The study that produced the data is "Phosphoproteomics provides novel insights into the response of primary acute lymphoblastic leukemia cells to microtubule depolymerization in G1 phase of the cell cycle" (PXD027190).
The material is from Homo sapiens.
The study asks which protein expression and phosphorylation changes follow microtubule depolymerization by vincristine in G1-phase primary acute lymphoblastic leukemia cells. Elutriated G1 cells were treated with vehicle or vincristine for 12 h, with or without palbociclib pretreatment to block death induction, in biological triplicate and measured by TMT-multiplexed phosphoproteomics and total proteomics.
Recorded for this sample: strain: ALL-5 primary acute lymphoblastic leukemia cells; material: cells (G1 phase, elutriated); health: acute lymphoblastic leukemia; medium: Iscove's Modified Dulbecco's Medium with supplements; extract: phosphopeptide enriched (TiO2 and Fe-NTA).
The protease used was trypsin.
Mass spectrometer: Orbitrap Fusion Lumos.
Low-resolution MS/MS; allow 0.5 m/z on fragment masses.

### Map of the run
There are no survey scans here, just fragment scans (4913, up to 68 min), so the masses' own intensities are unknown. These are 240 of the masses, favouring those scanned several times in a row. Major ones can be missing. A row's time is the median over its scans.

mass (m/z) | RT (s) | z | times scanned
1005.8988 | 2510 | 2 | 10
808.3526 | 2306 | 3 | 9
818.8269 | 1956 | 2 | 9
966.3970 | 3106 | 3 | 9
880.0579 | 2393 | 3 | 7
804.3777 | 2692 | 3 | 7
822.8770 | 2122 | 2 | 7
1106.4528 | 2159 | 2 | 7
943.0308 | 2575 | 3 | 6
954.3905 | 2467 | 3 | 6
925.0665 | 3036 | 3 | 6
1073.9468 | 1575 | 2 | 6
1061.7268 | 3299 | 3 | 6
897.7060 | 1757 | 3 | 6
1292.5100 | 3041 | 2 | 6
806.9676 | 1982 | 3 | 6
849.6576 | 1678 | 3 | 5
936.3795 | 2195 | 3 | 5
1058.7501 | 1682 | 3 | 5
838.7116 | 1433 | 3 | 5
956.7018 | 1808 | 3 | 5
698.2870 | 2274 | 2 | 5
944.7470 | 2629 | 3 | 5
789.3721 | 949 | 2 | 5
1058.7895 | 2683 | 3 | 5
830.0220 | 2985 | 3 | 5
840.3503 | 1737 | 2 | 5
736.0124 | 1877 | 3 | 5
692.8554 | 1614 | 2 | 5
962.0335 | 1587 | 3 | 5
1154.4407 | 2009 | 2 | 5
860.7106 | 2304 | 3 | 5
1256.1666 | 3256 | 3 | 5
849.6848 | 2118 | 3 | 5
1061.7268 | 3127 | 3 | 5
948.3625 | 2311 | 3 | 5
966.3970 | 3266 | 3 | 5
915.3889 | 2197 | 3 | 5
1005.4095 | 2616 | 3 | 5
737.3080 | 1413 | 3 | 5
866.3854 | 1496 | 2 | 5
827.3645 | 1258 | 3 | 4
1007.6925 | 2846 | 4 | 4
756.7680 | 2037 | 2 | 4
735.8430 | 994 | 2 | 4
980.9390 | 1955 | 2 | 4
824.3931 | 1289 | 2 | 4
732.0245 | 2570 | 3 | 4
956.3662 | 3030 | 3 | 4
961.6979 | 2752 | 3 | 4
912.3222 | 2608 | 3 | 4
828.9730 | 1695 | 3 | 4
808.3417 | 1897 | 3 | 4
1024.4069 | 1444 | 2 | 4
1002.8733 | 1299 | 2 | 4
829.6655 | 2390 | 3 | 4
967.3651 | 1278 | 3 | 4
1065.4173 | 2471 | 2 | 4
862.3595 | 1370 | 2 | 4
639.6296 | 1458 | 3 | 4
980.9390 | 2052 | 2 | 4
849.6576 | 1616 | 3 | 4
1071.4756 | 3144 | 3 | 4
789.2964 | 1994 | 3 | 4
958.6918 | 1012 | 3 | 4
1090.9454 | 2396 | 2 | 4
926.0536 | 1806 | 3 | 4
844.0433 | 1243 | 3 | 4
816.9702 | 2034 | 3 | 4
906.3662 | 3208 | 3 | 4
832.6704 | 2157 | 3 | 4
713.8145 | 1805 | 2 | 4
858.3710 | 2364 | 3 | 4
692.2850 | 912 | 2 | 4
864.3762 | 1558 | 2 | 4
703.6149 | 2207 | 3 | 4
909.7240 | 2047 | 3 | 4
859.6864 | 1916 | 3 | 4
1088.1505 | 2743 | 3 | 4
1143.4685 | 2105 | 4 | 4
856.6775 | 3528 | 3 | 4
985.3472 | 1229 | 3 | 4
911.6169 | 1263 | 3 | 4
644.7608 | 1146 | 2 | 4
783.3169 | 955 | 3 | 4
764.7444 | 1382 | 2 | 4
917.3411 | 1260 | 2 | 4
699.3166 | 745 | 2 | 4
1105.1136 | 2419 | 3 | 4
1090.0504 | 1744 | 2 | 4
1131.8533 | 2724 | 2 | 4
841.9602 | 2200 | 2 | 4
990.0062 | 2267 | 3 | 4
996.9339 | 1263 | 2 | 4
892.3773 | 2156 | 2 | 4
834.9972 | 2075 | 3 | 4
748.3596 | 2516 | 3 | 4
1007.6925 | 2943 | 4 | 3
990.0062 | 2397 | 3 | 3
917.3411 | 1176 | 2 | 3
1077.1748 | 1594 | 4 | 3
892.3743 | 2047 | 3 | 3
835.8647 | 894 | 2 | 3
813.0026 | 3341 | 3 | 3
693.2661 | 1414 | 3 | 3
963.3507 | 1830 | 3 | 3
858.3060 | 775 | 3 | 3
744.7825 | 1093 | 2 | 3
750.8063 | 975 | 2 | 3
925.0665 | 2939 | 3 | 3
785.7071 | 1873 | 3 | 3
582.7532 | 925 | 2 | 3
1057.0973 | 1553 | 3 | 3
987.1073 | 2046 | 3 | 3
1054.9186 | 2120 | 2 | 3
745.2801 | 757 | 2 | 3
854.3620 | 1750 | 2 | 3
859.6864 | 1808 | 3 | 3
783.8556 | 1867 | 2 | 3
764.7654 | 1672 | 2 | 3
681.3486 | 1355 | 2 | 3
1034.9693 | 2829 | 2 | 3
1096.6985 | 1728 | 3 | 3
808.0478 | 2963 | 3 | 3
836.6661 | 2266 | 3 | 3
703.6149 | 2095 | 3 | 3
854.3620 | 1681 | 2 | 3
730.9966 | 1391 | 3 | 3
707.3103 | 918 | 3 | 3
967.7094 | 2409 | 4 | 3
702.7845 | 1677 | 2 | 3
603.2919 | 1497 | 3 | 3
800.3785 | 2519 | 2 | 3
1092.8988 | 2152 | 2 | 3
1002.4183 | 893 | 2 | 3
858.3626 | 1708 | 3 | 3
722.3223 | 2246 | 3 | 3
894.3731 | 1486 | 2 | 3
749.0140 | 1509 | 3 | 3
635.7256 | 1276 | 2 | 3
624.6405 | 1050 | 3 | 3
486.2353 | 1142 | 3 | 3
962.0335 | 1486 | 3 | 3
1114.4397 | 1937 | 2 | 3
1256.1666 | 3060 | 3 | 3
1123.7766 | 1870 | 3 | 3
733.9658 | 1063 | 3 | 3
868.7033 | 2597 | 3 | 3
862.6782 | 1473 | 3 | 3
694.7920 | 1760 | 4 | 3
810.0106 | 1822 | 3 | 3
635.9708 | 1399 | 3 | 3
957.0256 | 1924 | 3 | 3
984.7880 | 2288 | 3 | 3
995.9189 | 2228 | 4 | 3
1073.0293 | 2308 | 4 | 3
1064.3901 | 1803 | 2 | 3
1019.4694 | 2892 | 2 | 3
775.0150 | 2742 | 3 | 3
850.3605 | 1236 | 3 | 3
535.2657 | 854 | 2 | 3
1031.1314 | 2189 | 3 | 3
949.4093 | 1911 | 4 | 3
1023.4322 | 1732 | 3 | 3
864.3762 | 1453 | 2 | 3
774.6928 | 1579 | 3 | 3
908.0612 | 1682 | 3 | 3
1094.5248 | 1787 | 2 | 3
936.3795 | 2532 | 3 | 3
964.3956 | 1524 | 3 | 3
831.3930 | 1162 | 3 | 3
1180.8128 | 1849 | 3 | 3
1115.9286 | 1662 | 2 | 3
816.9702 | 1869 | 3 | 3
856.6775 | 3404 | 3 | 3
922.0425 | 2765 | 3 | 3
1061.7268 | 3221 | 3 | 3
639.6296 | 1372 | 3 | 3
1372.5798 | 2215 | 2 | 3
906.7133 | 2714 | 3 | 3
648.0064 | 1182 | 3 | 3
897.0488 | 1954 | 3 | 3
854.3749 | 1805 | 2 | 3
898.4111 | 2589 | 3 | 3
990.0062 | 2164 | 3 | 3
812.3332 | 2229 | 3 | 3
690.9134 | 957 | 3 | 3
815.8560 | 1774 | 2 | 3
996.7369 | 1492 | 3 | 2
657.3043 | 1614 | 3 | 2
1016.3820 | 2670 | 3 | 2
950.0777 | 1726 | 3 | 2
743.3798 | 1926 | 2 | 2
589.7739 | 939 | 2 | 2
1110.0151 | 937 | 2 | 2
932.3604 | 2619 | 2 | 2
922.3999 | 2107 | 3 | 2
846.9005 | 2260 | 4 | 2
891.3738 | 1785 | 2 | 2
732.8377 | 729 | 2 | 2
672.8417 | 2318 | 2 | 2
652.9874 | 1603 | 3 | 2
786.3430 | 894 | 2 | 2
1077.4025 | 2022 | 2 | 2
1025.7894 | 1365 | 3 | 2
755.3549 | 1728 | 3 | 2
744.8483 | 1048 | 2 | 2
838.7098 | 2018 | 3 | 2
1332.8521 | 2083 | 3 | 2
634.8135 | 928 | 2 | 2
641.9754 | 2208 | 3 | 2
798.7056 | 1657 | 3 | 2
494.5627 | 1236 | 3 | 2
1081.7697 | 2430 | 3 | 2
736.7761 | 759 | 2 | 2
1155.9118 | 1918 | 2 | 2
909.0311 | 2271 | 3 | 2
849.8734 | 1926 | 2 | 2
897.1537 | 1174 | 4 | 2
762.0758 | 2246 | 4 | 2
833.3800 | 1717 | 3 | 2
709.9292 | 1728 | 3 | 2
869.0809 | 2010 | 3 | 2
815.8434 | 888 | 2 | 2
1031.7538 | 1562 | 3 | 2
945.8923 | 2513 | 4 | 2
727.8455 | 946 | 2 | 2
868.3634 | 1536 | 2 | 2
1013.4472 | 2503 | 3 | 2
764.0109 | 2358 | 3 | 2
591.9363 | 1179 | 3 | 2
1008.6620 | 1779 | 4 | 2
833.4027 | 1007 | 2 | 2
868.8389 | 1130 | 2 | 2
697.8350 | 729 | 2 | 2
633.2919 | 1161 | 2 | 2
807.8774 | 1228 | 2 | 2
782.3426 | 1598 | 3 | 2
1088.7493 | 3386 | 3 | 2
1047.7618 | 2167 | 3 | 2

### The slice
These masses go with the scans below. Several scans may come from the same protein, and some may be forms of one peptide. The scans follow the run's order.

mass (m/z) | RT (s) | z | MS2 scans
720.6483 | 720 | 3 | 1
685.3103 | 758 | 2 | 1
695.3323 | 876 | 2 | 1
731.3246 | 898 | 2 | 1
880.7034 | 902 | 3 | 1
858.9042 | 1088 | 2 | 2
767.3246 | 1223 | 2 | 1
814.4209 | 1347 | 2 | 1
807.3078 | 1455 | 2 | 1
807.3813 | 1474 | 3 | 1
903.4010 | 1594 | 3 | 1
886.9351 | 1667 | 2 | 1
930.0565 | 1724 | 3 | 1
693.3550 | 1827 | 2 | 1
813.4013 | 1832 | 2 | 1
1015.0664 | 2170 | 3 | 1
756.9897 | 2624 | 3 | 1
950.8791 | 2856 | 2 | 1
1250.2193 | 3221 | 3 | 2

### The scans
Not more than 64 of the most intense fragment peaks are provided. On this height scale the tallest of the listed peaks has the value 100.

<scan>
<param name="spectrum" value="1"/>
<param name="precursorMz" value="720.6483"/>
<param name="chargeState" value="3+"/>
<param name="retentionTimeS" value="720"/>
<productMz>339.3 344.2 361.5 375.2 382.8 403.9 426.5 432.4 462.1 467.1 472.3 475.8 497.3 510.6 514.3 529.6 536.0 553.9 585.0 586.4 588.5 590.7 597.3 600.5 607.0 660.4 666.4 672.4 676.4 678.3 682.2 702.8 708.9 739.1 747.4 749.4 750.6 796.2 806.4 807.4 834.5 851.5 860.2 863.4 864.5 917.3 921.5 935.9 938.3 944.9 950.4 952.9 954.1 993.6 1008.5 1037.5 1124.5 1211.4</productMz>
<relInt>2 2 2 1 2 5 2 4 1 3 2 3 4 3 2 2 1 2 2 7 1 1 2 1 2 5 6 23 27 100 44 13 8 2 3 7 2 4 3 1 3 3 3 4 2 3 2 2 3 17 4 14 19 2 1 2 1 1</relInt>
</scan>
Ranked matches: {"[+229.1629]-NQGGYGGSSSSSSYGS[+79.9663]GRR": "weak", "[+229.1629]-NQGGYGGSSSSSS[+79.9663]YGSGRR": "very weak", "[+229.1629]-NQGGYGGSSSSS[+79.9663]SYGSGRR": "very weak", "[+229.1629]-NQGGYGGSSSS[+79.9663]SSYGSGRR": "very weak"}
Peak assignments, assuming the first: 472.3 [b2]; 586.4 [b4]; 749.4 [b5]; 806.4 [b6]; 863.4 [b7]; 950.4 [b8]; 1037.5 [b9]; 1124.5 [b10]; 514.3 [y5-H3PO4]; 851.5 [y8-H3PO4]; 944.9 [b18-H3PO4²⁺]; 750.6 [b5+i]; 807.4 [b6+i]; 864.5 [b7+i]

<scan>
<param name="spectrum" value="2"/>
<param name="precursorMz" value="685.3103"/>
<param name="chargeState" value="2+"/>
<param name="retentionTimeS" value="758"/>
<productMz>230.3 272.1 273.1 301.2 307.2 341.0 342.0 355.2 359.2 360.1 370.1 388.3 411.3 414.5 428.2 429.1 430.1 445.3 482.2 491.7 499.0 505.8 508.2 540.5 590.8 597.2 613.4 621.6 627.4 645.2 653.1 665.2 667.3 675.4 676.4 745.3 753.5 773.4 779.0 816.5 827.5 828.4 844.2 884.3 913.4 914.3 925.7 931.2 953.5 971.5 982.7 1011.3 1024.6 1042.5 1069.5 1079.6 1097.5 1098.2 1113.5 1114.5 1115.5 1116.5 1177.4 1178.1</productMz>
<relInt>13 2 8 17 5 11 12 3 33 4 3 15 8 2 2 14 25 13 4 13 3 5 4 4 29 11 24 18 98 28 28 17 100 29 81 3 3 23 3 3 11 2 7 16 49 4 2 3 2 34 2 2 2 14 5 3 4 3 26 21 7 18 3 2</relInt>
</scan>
Ranked matches: {"[+229.1629]-ASGPAC[+57.0215]AS[+79.9663]PSR": "very strong"}
Peak assignments: 359.2 [y3]; 597.2 [y5]; 491.7 [y9²⁺]; 1069.5 [y10]; 301.2 [b1]; 388.3 [b2]; 445.3 [b3]; 613.4 [b5]; 773.4 [b6]; 1011.3 [b8]; 428.2 [y4-H3PO4]; 508.2 [y4-H2O]; 827.5 [y8-H3PO4]; 884.3 [y9-H3PO4]; 971.5 [y10-H3PO4]; 913.4 [b8-H3PO4]; 1097.5 [b10-H3PO4]; 816.5 [a7]; 676.4 [prec-H2O²⁺]; 360.1 [y3+i]; 914.3 [b8-H3PO4+i]

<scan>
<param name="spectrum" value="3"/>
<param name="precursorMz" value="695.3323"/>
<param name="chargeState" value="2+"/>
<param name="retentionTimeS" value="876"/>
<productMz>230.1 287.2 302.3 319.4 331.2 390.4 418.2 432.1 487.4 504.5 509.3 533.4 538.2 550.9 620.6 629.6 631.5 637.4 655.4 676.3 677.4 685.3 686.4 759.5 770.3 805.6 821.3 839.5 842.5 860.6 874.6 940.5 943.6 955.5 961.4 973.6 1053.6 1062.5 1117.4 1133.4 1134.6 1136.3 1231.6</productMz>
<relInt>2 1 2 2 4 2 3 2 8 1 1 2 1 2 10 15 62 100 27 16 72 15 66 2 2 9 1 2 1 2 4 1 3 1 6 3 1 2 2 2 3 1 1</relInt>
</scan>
Ranked matches: {"[+229.1629]-TSS[+79.9663]NASTISGR": "very strong"}
Peak assignments: 319.4 [y3]; 620.6 [y6]; 805.6 [y8]; 331.2 [b1]; 418.2 [b2]; 770.3 [b5]; 874.6 [y9-H3PO4]; 961.4 [y10-H3PO4]; 487.4 [b3-H3PO4]; 759.5 [b6-H3PO4]; 839.5 [b6-H2O]; 860.6 [b7-H3PO4]; 973.6 [b8-H3PO4]; 1117.4 [b10-H3PO4]; 686.4 [prec-H2O²⁺]

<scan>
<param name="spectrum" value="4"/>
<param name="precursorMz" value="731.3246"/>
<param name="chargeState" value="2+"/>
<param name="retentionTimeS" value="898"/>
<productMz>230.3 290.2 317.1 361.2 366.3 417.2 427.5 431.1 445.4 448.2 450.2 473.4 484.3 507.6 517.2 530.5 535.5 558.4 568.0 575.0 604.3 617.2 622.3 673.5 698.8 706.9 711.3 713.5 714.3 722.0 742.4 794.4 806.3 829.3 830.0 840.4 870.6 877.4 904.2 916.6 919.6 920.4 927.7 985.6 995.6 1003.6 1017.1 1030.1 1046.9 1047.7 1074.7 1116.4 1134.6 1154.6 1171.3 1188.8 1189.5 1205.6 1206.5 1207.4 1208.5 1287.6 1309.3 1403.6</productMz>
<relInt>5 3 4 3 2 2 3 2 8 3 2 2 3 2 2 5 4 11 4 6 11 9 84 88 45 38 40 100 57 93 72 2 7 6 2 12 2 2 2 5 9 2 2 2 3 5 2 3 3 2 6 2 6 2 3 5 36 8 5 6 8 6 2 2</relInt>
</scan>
Ranked matches: {"[+229.1629]-SQLS[+79.9663]DSSSADR": "very strong"}
Peak assignments: 290.2 [y2]; 361.2 [y3]; 448.2 [y4]; 535.5 [y5]; 622.3 [y6]; 904.2 [y8]; 445.4 [b2]; 558.4 [b3]; 840.4 [b5]; 1287.6 [b10]; 517.2 [y5-H2O]; 604.3 [y6-H2O]; 806.3 [y8-H3PO4]; 919.6 [y9-H3PO4]; 1047.7 [y10-H3PO4]; 742.4 [b5-H3PO4]; 916.6 [b7-H3PO4]; 1003.6 [b8-H3PO4]; 1074.7 [b9-H3PO4]; 1154.6 [b9-H2O]; 1189.5 [b10-H3PO4]; 530.5 [a3]; 722.0 [prec-H2O²⁺]; 920.4 [y9-H3PO4+i]

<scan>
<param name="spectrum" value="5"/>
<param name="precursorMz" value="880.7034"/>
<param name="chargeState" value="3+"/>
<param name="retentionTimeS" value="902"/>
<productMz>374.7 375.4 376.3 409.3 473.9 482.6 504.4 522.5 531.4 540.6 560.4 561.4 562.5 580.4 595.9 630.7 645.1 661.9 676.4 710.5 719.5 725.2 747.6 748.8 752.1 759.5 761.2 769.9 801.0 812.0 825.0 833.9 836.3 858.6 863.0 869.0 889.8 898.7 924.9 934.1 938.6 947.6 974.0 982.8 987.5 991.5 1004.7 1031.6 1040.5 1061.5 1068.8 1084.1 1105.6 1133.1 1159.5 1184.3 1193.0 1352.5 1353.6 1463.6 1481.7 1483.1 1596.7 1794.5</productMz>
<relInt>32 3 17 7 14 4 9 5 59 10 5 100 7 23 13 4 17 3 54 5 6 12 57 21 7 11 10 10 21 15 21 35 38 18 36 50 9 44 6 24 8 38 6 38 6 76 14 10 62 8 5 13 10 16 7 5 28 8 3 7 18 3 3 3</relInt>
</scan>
Ranked matches: {"[+229.1629]-C[+57.0215]RSDS[+79.9663]EDEC[+57.0215]STQEADGQK[+229.1629]": "strong", "[+229.1629]-C[+57.0215]RS[+79.9663]DSEDEC[+57.0215]STQEADGQK[+229.1629]": "very weak"}
Peak assignments, assuming the first: 376.3 [y1]; 504.4 [y2]; 561.4 [y3]; 676.4 [y4]; 747.6 [y5]; 1105.6 [y8]; 1352.5 [y10]; 1481.7 [y11]; 1596.7 [y12]; 374.7 [b4²⁺]; 1159.5 [b7]; 580.4 [b7²⁺]; 645.1 [b8²⁺]; 725.2 [b9²⁺]; 982.8 [b14²⁺]; 1040.5 [b15²⁺]; 1068.8 [b16²⁺]; 1133.1 [b17²⁺]; 858.6 [y6-H2O]; 987.5 [y7-NH3]; 409.3 [b5-H3PO4²⁺]; 473.9 [b6-H3PO4²⁺]; 1061.5 [b7-H3PO4]; 531.4 [b7-H3PO4²⁺]; 595.9 [b8-H3PO4²⁺]; 719.5 [b10-H3PO4²⁺]; 759.5 [b10-H2O²⁺]; 769.9 [b11-H3PO4²⁺]; 833.9 [b12-H3PO4²⁺]; 898.7 [b13-H3PO4²⁺]; 934.1 [b14-H3PO4²⁺]; 974.0 [b14-H2O²⁺]; 991.5 [b15-H3PO4²⁺]; 1031.6 [b15-H2O²⁺]; 1084.1 [b17-H3PO4²⁺]; 1004.7 [y7 or y15²⁺]; 562.5 [y3+i]; 748.8 [y5+i]; 1353.6 [y10+i]

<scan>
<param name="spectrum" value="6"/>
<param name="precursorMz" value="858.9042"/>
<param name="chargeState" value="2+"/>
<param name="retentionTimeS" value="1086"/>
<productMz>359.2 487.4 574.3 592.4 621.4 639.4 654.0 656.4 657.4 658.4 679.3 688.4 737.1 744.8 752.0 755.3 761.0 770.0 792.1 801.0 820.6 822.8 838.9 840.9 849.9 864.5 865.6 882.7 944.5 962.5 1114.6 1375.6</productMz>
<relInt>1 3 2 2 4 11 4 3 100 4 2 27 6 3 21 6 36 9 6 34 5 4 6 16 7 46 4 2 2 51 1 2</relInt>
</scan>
Ranked matches: {"[+229.1629]-EQST[+79.9663]PPK[+229.1629]S[+79.9663]PQ": "strong"}
Peak assignments: 962.5 [y6]; 359.2 [b1]; 487.4 [b2]; 574.3 [b3]; 755.3 [b4]; 654.0 [b7²⁺]; 864.5 [y6-H3PO4]; 944.5 [y6-H2O]; 657.4 [b4-H3PO4]; 1375.6 [b8-H3PO4]; 688.4 [b8-H3PO4²⁺]; 737.1 [b9-H3PO4²⁺]; 849.9 [prec-H2O²⁺]; 658.4 [b4-H3PO4+i]

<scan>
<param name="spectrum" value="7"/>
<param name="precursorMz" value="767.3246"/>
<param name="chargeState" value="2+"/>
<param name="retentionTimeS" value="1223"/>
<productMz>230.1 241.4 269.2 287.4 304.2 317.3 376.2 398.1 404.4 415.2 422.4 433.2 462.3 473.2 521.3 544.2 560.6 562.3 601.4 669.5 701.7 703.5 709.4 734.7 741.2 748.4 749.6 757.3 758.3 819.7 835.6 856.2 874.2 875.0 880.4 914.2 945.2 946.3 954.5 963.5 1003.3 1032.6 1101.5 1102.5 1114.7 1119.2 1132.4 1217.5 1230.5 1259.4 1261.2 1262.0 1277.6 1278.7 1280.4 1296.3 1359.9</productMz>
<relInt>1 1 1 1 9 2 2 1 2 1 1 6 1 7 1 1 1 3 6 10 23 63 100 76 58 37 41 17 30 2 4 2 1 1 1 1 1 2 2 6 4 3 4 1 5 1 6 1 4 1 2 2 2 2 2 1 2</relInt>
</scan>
Ranked matches: {"[+229.1629]-SSS[+79.9663]QSWEEER": "strong"}
Peak assignments: 304.2 [y2]; 433.2 [y3]; 562.3 [y4]; 748.4 [y5]; 835.6 [y6]; 963.5 [y7]; 317.3 [b1]; 1101.5 [b7]; 1230.5 [b8]; 1032.6 [y8-H3PO4]; 473.2 [b3-H3PO4]; 601.4 [b4-H3PO4]; 954.5 [b6-H2O]; 1132.4 [b8-H3PO4]; 758.3 [prec-H2O²⁺]; 1102.5 [b7+i]

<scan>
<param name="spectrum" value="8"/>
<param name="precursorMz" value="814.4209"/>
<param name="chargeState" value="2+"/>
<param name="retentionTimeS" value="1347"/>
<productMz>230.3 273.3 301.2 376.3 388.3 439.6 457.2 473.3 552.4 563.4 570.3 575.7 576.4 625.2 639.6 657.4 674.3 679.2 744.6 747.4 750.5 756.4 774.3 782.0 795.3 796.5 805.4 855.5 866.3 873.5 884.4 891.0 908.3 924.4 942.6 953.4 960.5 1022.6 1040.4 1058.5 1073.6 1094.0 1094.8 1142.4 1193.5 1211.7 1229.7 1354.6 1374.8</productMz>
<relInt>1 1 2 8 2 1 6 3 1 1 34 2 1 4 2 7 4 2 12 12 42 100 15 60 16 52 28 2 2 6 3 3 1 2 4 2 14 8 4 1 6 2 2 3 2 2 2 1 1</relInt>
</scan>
Ranked matches: {"[+229.1629]-ASS[+79.9663]LSESSPPK[+229.1629]": "moderate", "[+229.1629]-ASSLS[+79.9663]ESSPPK[+229.1629]": "very weak", "[+229.1629]-AS[+79.9663]SLSESSPPK[+229.1629]": "very weak"}
Peak assignments, assuming the first: 376.3 [y1]; 473.3 [y2]; 744.6 [y5]; 1073.6 [y8]; 301.2 [b1]; 388.3 [b2]; 884.4 [b6]; 1058.5 [b8]; 552.4 [y3-H2O]; 855.5 [y6-H2O]; 942.6 [y7-H2O]; 1229.7 [y10-H3PO4]; 457.2 [b3-H3PO4]; 866.3 [b6-H2O]; 953.4 [b7-H2O]; 1040.4 [b8-H2O]; 570.3 [b4-H3PO4 or y3]; 960.5 [y7 or b8-H3PO4]; 805.4 [prec-H2O²⁺]

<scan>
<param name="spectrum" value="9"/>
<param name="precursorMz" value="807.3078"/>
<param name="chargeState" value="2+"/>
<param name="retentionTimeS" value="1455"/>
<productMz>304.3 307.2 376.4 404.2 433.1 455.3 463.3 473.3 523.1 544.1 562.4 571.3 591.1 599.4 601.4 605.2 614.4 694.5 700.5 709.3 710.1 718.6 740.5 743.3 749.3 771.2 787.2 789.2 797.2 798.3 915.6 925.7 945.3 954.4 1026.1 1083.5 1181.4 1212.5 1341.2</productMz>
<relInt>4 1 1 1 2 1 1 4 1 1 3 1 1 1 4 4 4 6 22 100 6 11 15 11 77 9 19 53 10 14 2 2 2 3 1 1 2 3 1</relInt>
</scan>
Against scan 7, this peptide measures about 79.97 Da heavier. Shared peaks include scan 7's y2, y3 and y4.
Ranked matches: {"[+229.1629]-SSS[+79.9663]QS[+79.9663]WEEER": "moderate", "[+229.1629]-S[+79.9663]SSQS[+79.9663]WEEER": "very weak", "[+229.1629]-SS[+79.9663]SQS[+79.9663]WEEER": "very weak"}
Peak assignments, assuming the first: 304.3 [y2]; 433.1 [y3]; 562.4 [y4]; 601.4 [b4-H3PO4]; 954.4 [b6-H3PO4]; 1083.5 [b7-H3PO4]; 1212.5 [b8-H3PO4]; 798.3 [prec-H2O²⁺]

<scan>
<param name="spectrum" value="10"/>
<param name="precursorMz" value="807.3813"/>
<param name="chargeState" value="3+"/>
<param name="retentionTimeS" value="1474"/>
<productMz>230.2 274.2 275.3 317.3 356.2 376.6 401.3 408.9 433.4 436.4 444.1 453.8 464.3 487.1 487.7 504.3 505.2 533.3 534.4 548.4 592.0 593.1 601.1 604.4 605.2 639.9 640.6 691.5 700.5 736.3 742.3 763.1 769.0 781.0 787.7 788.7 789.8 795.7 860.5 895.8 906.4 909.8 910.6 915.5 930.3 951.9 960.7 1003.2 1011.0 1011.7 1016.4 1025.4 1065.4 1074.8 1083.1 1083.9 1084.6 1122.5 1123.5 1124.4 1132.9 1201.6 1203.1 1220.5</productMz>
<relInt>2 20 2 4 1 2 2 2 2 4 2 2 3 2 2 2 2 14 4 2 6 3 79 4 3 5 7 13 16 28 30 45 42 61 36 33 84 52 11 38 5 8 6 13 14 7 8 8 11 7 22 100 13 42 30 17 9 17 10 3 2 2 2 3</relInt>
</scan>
Ranked matches: {"[+229.1629]-SFS[+79.9663]ASQSTDREGASPVTEVR": "weak", "[+229.1629]-SFSAS[+79.9663]QSTDREGASPVTEVR": "very weak", "[+229.1629]-SFSASQS[+79.9663]TDREGASPVTEVR": "very weak"}
Peak assignments, assuming the first: 274.2 [y2]; 504.3 [y4]; 700.5 [y6]; 787.7 [y7]; 915.5 [y9]; 601.1 [y11²⁺]; 895.8 [y17²⁺]; 317.3 [b1]; 464.3 [b2]; 1220.5 [b9]; 930.3 [y18-H3PO4²⁺]; 533.3 [b3-H3PO4]; 604.4 [b4-H3PO4]; 691.5 [b5-H3PO4]; 906.4 [b7-H3PO4]; 1122.5 [b9-H3PO4]; 639.9 [b10-H3PO4²⁺]; 960.7 [b17-H3PO4²⁺]; 1025.4 [b18-H3PO4²⁺]; 1074.8 [b19-H3PO4²⁺]; 436.4 [a2]; 1065.4 [b18-H2O²⁺ or b18-NH3²⁺]; 534.4 [b3-H3PO4+i]

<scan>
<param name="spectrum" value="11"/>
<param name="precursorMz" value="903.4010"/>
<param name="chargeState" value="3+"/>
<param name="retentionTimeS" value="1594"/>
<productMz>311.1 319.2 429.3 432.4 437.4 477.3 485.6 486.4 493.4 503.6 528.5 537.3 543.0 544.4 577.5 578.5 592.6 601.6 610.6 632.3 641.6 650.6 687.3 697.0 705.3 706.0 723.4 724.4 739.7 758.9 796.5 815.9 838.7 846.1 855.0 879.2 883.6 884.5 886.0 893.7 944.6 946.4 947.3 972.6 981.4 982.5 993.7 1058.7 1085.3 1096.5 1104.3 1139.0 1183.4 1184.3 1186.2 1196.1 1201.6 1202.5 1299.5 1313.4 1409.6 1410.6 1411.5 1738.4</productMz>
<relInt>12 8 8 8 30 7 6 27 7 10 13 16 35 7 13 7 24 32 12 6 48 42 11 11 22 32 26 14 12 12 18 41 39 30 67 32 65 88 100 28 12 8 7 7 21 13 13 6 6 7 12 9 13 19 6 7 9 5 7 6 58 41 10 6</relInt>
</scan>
Ranked matches: {"[+229.1629]-SRSES[+79.9663]DLSQPESDEEGYALSGR": "weak", "[+229.1629]-SRS[+79.9663]ESDLSQPESDEEGYALSGR": "very weak", "[+229.1629]-S[+79.9663]RSESDLSQPESDEEGYALSGR": "very weak"}
Peak assignments, assuming the first: 319.2 [y3]; 432.4 [y4]; 723.4 [y7]; 981.4 [y9]; 1096.5 [y10]; 1183.4 [y11]; 592.6 [y11²⁺]; 1409.6 [y13]; 543.0 [b7²⁺]; 1299.5 [b9]; 650.6 [b9²⁺]; 993.7 [b15²⁺]; 1139.0 [b18²⁺]; 437.4 [b6-H3PO4²⁺]; 537.3 [b8-H3PO4²⁺]; 1201.6 [b9-H3PO4]; 601.6 [b9-H3PO4²⁺]; 944.6 [b15-H3PO4²⁺]; 486.4 [b6²⁺ or y5-NH3]; 705.3 [y13²⁺ or y7-H2O]; 724.4 [y7+i]; 982.5 [y9+i]; 1202.5 [b9-H3PO4+i]; 1410.6 [y13+i]

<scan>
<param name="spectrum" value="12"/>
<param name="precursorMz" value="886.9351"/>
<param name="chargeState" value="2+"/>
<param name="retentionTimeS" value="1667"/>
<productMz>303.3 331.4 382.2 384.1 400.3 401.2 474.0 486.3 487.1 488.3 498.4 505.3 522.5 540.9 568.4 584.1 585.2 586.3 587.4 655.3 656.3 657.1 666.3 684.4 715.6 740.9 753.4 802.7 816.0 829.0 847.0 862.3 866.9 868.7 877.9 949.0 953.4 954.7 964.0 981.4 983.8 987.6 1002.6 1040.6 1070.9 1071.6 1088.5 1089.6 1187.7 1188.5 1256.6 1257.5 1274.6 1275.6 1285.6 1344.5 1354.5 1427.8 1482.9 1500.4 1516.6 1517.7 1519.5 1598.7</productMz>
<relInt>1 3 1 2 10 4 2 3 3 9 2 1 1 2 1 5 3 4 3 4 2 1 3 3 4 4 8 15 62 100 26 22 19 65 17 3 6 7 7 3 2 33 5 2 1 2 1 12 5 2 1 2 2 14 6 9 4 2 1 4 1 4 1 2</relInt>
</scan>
Ranked matches: {"[+229.1629]-TS[+79.9663]SVSSISQVSPER": "strong"}
Peak assignments: 488.3 [y4]; 715.6 [y6]; 802.7 [y7]; 1002.6 [y9]; 1089.6 [y10]; 1275.6 [y12]; 331.4 [b1]; 498.4 [b2]; 684.4 [b4]; 1285.6 [b10]; 1598.7 [b13]; 384.1 [y3-NH3]; 1071.6 [y10-H2O]; 1344.5 [y13-H3PO4]; 400.3 [b2-H3PO4]; 487.1 [b3-H3PO4]; 586.3 [b4-H3PO4]; 666.3 [b4-H2O]; 753.4 [b5-H2O]; 953.4 [b7-H2O]; 1088.5 [b9-H3PO4]; 1187.7 [b10-H3PO4]; 1274.6 [b11-H3PO4]; 1354.5 [b11-H2O]; 303.3 [a1]; 877.9 [prec-H2O²⁺]

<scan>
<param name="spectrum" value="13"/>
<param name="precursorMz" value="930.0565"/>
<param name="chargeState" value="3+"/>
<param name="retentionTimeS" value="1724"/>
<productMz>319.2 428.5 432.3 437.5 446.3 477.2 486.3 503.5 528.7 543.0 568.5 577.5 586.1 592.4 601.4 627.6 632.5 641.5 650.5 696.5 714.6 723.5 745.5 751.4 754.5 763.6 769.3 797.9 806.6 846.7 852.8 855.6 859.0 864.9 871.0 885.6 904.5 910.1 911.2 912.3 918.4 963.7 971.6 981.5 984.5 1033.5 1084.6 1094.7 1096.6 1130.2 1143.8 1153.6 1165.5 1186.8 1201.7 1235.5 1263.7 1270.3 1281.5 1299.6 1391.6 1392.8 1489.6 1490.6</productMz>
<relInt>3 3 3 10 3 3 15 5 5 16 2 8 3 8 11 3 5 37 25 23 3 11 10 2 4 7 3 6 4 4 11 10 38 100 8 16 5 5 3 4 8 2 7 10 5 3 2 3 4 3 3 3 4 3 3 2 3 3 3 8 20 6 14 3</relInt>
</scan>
Ranked matches: {"[+229.1629]-S[+79.9663]RSESDLSQPES[+79.9663]DEEGYALSGR": "weak", "[+229.1629]-SRS[+79.9663]ESDLSQPES[+79.9663]DEEGYALSGR": "very weak", "[+229.1629]-SRSES[+79.9663]DLSQPES[+79.9663]DEEGYALSGR": "very weak"}
Peak assignments, assuming the first: 319.2 [y3]; 432.3 [y4]; 503.5 [y5]; 723.5 [y7]; 981.5 [y9]; 1096.6 [y10]; 1263.7 [y11]; 632.5 [y11²⁺]; 1489.6 [y13]; 745.5 [y13²⁺]; 769.3 [b4]; 971.6 [b6]; 1084.6 [b7]; 543.0 [b7²⁺]; 1299.6 [b9]; 763.6 [b11²⁺]; 904.5 [b13²⁺]; 1033.5 [b15²⁺]; 1165.5 [y11-H3PO4]; 1391.6 [y13-H3PO4]; 696.5 [y13-H3PO4²⁺]; 751.4 [b4-H2O]; 437.5 [b6-H3PO4²⁺]; 1153.6 [b8-H2O]; 577.5 [b8-H2O²⁺]; 1201.7 [b9-H3PO4]; 601.4 [b9-H3PO4²⁺]; 641.5 [b9-H2O²⁺]; 714.6 [b11-H3PO4²⁺]; 797.9 [b12-H3PO4²⁺]; 855.6 [b13-H3PO4²⁺]; 984.5 [b15-H3PO4²⁺]; 1094.7 [b17-H3PO4²⁺]; 1130.2 [b18-H3PO4²⁺]; 1186.8 [b19-H3PO4²⁺]; 486.3 [b6²⁺ or y5-NH3]; 852.8 [y15²⁺ or y8]; 1490.6 [y13+i]

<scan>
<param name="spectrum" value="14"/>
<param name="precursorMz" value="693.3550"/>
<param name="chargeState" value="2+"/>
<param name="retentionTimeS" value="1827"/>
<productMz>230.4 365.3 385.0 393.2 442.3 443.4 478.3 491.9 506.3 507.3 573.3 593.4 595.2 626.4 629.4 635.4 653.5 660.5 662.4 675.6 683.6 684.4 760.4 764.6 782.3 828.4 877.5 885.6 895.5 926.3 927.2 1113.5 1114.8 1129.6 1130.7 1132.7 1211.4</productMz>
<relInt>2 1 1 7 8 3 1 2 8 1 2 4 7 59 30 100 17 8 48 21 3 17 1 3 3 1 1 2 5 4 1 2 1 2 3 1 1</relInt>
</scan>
Ranked matches: {"[+229.1629]-YLSS[+79.9663]PSGPLR": "very strong"}
Peak assignments: 442.3 [y4]; 626.4 [y6]; 393.2 [b1]; 506.3 [b2]; 593.4 [b3]; 760.4 [b4]; 782.3 [y8-H3PO4]; 895.5 [y9-H3PO4]; 662.4 [b4-H3PO4]; 926.3 [b6-H2O]; 365.3 [a1]; 478.3 [a2]; 684.4 [prec-H2O²⁺]; 443.4 [y4+i]; 507.3 [b2+i]; 927.2 [b6-H2O+i]

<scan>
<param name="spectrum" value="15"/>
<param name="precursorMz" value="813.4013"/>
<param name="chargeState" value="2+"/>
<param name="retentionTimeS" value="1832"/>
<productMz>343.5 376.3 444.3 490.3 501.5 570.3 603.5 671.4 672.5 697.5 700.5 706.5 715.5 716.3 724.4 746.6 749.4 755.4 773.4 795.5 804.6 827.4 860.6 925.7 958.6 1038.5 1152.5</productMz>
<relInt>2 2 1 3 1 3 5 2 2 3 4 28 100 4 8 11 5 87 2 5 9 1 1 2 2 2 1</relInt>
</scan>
Ranked matches: {"[+229.1629]-LTGS[+79.9663]TSS[+79.9663]LNK[+229.1629]": "moderate", "[+229.1629]-LTGS[+79.9663]TS[+79.9663]SLNK[+229.1629]": "very weak"}
Peak assignments, assuming the first: 376.3 [y1]; 490.3 [y2]; 603.5 [y3]; 444.3 [b2]; 672.5 [y4-H3PO4]; 860.6 [y6-H3PO4]; 570.3 [b4-H3PO4]; 671.4 [b5-H3PO4]; 1038.5 [b8-H3PO4]; 1152.5 [b9-H3PO4]; 804.6 [prec-H2O²⁺]

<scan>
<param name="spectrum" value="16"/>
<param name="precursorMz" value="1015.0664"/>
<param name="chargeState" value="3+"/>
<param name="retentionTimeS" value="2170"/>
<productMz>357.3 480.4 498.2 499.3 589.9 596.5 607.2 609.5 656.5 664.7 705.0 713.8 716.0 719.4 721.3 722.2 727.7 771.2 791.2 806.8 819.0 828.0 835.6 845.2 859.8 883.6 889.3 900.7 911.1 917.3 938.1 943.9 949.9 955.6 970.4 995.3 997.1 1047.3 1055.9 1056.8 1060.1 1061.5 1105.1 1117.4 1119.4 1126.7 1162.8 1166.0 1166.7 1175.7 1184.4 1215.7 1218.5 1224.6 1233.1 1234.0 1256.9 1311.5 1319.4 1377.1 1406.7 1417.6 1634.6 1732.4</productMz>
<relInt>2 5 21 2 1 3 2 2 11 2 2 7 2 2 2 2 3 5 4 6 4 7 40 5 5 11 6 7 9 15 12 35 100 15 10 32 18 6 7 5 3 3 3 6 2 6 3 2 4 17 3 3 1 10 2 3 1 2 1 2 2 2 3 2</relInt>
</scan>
Ranked matches: {"[+229.1629]-GQT[+79.9663]PLTEGS[+79.9663]EDLDGHS[+79.9663]DPEESFAR": "moderate", "[+229.1629]-GQT[+79.9663]PLT[+79.9663]EGSEDLDGHS[+79.9663]DPEESFAR": "very weak"}
Peak assignments, assuming the first: 480.4 [y4]; 609.5 [y5]; 835.6 [y7]; 1117.4 [y9]; 1311.5 [y11]; 656.5 [y11²⁺]; 713.8 [y12²⁺]; 828.0 [y14²⁺]; 1224.6 [y21²⁺]; 596.5 [b3]; 1047.3 [b16²⁺]; 705.0 [y12-H2O²⁺]; 819.0 [y14-H2O²⁺]; 883.6 [y15-H2O²⁺]; 1060.1 [y18-H2O²⁺]; 1175.7 [y21-H3PO4²⁺]; 1215.7 [y21-H2O²⁺]; 889.3 [b6-H2O]; 1406.7 [b11-H3PO4]; 1634.6 [b13-H3PO4]; 1055.9 [b17-H3PO4²⁺]; 498.2 [b3-H3PO4 or b8-H3PO4²⁺]; 955.6 [y17-H3PO4²⁺ or b15-NH3²⁺]; 995.3 [y17-H2O²⁺ or b8-H3PO4]

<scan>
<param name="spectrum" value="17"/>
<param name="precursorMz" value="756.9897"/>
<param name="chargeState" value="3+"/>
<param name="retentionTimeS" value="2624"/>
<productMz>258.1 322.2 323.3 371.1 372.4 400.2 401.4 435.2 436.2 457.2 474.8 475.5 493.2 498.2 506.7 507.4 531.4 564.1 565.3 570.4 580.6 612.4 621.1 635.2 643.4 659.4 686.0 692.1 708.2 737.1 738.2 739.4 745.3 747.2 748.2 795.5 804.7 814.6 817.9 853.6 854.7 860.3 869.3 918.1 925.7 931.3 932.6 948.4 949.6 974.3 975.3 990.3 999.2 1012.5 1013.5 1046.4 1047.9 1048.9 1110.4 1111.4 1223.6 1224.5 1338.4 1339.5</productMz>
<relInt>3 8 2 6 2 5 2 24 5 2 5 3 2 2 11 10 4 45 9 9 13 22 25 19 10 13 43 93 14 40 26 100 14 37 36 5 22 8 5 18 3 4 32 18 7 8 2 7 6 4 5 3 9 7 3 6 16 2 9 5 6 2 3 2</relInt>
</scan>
Ranked matches: {"[+229.1629]-GIGLDES[+79.9663]ELDS[+79.9663]EAELM[+15.9949]R": "very strong"}
Peak assignments: 322.2 [y2]; 435.2 [y3]; 564.1 [y4]; 635.2 [y5]; 931.3 [y7]; 1046.4 [y8]; 580.6 [y9²⁺]; 400.2 [b2]; 457.2 [b3]; 570.4 [b4]; 814.6 [b6]; 1110.4 [b8]; 1223.6 [b9]; 612.4 [b9²⁺]; 1338.4 [b10]; 817.9 [b12²⁺]; 853.6 [b13²⁺]; 918.1 [b14²⁺]; 974.3 [b15²⁺]; 1047.9 [b16²⁺]; 747.2 [y6-NH3]; 948.4 [y8-H3PO4]; 474.8 [y8-H3PO4²⁺]; 531.4 [y9-H3PO4²⁺]; 1012.5 [b8-H3PO4]; 506.7 [b8-H3PO4²⁺]; 621.1 [b10-H3PO4²⁺]; 804.7 [b13-H3PO4²⁺]; 869.3 [b14-H3PO4²⁺]; 999.2 [b16-H3PO4²⁺]; 401.4 [b2+i]; 436.2 [y3+i]; 565.3 [y4+i]; 1013.5 [b8-H3PO4+i]; 1111.4 [b8+i]; 1224.5 [b9+i]; 1339.5 [b10+i]

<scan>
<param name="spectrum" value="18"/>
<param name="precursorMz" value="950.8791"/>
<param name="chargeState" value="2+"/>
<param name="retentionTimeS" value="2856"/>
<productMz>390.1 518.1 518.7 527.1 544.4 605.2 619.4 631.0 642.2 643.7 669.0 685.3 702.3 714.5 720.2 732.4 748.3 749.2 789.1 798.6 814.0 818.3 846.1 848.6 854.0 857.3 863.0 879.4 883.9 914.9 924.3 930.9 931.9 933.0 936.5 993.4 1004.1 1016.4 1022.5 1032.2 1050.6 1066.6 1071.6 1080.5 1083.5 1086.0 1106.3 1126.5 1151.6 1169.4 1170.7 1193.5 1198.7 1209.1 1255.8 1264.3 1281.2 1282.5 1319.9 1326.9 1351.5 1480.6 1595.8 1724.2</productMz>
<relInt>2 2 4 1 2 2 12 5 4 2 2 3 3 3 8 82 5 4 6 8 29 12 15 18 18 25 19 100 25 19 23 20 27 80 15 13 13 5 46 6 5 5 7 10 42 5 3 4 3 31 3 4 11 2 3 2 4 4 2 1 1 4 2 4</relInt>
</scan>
Ranked matches: {"[+229.1629]-C[+57.0215]QTLFGFDS[+79.9663]DDESA": "very strong"}
Peak assignments: 818.3 [y7]; 1022.5 [y9]; 1169.4 [y10]; 1282.5 [y11]; 390.1 [b1]; 619.4 [b3]; 732.4 [b4]; 879.4 [b5]; 936.5 [b6]; 1083.5 [b7]; 1198.7 [b8]; 1480.6 [b10]; 605.2 [y6-H3PO4]; 685.3 [y6-H2O]; 720.2 [y7-H3PO4]; 924.3 [y9-H3PO4]; 714.5 [b4-H2O]; 1066.6 [b7-NH3]

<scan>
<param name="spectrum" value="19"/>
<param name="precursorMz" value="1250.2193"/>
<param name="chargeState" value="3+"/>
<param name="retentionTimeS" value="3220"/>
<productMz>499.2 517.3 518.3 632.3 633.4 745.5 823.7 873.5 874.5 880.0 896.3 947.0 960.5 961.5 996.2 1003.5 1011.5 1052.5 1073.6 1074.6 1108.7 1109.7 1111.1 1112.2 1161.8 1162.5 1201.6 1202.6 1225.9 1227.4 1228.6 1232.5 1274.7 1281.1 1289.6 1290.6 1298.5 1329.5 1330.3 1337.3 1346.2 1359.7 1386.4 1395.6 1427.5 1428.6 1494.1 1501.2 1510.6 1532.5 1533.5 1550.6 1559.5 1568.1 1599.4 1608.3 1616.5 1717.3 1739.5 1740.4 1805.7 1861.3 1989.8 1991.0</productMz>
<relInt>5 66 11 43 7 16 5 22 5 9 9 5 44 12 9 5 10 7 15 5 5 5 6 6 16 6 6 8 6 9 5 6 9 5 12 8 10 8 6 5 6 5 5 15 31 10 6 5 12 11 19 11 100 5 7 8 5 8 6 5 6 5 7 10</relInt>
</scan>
Ranked matches: {"[+229.1629]-S[+79.9663]PSSDLDTDAEGDDFELLDQSELSQLDPASSR": "moderate", "[+229.1629]-SPSS[+79.9663]DLDTDAEGDDFELLDQSELSQLDPASSR": "very weak", "[+229.1629]-SPS[+79.9663]SDLDTDAEGDDFELLDQSELSQLDPASSR": "very weak"}
Peak assignments, assuming the first: 517.3 [y5]; 632.3 [y6]; 745.5 [y7]; 873.5 [y8]; 960.5 [y9]; 1073.6 [y10]; 1202.6 [y11]; 880.0 [y16²⁺]; 1161.8 [y21²⁺]; 896.3 [b6]; 1011.5 [b7]; 1227.4 [b9]; 1298.5 [b10]; 1427.5 [b11]; 996.2 [b16²⁺]; 1052.5 [b17²⁺]; 1559.5 [b26²⁺]; 499.2 [y5-H2O]; 947.0 [b16-H3PO4²⁺]; 1003.5 [b17-H3PO4²⁺]; 1346.2 [b23-H3PO4²⁺]; 1510.6 [b26-H3PO4²⁺]; 1289.6 [y12 or b22-H3PO4²⁺]; 518.3 [y5+i]; 633.4 [y6+i]; 874.5 [y8+i]; 961.5 [y9+i]; 1074.6 [y10+i]; 1428.6 [b11+i]

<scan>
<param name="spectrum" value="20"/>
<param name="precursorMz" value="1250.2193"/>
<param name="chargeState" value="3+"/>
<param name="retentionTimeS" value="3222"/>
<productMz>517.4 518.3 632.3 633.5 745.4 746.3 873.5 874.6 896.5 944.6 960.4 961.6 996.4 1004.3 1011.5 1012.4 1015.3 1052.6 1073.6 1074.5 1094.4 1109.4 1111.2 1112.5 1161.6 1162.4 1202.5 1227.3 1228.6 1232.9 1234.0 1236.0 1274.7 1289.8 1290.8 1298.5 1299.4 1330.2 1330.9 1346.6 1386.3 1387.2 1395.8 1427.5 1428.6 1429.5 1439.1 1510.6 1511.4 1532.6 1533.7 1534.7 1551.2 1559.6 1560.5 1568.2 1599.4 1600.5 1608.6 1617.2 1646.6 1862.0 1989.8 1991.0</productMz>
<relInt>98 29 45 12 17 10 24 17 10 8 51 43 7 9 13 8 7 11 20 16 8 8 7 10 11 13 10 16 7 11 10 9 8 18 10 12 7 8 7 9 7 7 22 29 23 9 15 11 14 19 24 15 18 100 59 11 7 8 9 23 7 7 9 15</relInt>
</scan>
Ranked matches: {"[+229.1629]-S[+79.9663]PSSDLDTDAEGDDFELLDQSELSQLDPASSR": "weak", "[+229.1629]-SPSS[+79.9663]DLDTDAEGDDFELLDQSELSQLDPASSR": "very weak", "[+229.1629]-SPS[+79.9663]SDLDTDAEGDDFELLDQSELSQLDPASSR": "very weak"}
Peak assignments, assuming the first: 517.4 [y5]; 632.3 [y6]; 745.4 [y7]; 873.5 [y8]; 960.4 [y9]; 1073.6 [y10]; 1202.5 [y11]; 1532.6 [y14]; 944.6 [y17²⁺]; 1161.6 [y21²⁺]; 896.5 [b6]; 1011.5 [b7]; 1112.5 [b8]; 1227.3 [b9]; 1298.5 [b10]; 1599.4 [b13]; 1862.0 [b15]; 1991.0 [b16]; 1052.6 [b17²⁺]; 1109.4 [b18²⁺]; 1439.1 [b24²⁺]; 1559.6 [b26²⁺]; 1094.4 [b8-H2O]; 1386.3 [b23-H2O²⁺]; 1510.6 [b26-H3PO4²⁺]; 1289.8 [y12 or b22-H3PO4²⁺]; 1427.5 [b11 or y26²⁺]; 518.3 [y5+i]; 633.5 [y6+i]; 746.3 [y7+i]; 874.6 [y8+i]; 1012.4 [b7+i]; 1074.5 [y10+i]; 1299.4 [b10+i]; 1600.5 [b13+i]

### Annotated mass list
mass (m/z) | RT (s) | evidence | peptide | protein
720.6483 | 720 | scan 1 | [+229.1629]-NQGGYGGSSSSSSYGS[+79.9663]GRR (site uncertain) | HNRNPA1 (or a close relative)
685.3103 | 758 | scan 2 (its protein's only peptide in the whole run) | [+229.1629]-ASGPAC[+57.0215]AS[+79.9663]PSR | CACNA1A (rests on one peptide)
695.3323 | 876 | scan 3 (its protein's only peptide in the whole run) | [+229.1629]-TSS[+79.9663]NASTISGR | FOXO1 (rests on one peptide)
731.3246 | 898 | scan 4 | [+229.1629]-SQLS[+79.9663]DSSSADR | LCOR
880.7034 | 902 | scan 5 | [+229.1629]-C[+57.0215]RSDS[+79.9663]EDEC[+57.0215]STQEADGQK[+229.1629] (site uncertain) | PI4KA (or a close relative)
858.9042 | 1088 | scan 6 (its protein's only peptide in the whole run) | [+229.1629]-EQST[+79.9663]PPK[+229.1629]S[+79.9663]PQ | LARP4B (rests on one peptide)
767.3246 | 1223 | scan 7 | [+229.1629]-SSS[+79.9663]QSWEEER | AKNA
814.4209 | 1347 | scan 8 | [+229.1629]-ASS[+79.9663]LSESSPPK[+229.1629] (site uncertain) | LIMA1
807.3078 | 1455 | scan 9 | [+229.1629]-SSS[+79.9663]QS[+79.9663]WEEER (site uncertain) | AKNA
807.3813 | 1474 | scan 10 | [+229.1629]-SFS[+79.9663]ASQSTDREGASPVTEVR (site uncertain) | ZBTB21
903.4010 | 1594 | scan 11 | [+229.1629]-SRSES[+79.9663]DLSQPESDEEGYALSGR (site uncertain) | HERC1
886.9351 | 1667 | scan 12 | [+229.1629]-TS[+79.9663]SVSSISQVSPER | PI4KA
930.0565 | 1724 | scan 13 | [+229.1629]-S[+79.9663]RSESDLSQPES[+79.9663]DEEGYALSGR (site uncertain) | HERC1
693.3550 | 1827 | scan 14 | [+229.1629]-YLSS[+79.9663]PSGPLR | AKNA
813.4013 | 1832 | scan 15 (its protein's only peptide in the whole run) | [+229.1629]-LTGS[+79.9663]TSS[+79.9663]LNK[+229.1629] (site uncertain) | EXOC1 (rests on one peptide)
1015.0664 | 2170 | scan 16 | [+229.1629]-GQT[+79.9663]PLTEGS[+79.9663]EDLDGHS[+79.9663]DPEESFAR (site uncertain) | RETREG3
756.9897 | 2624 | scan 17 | [+229.1629]-GIGLDES[+79.9663]ELDS[+79.9663]EAELM[+15.9949]R | TGS1
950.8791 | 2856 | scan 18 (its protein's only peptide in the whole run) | [+229.1629]-C[+57.0215]QTLFGFDS[+79.9663]DDESA | ZNF654 (rests on one peptide)
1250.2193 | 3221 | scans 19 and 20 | [+229.1629]-S[+79.9663]PSSDLDTDAEGDDFELLDQSELSQLDPASSR (site uncertain) | RETREG3

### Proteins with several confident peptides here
- Scans 5 and 12: 2 peptides of Phosphatidylinositol 4-kinase alpha (PI4KA, P42356). These scans cover residues 255-268 and 1824-1841 of its 2102 residues. 1 of the peptides could also come from a close relative.
- Scans 7, 9 and 14: 2 peptides of Microtubule organization protein AKNA (AKNA, Q7Z591). These scans cover residues 36-45 and 994-1003 of its 1439 residues.
- Scans 16, 19 and 20: 2 peptides of Reticulophagy regulator 3 (RETREG3, Q86VR2). These scans cover residues 305-328 and 433-464 of its 466 residues.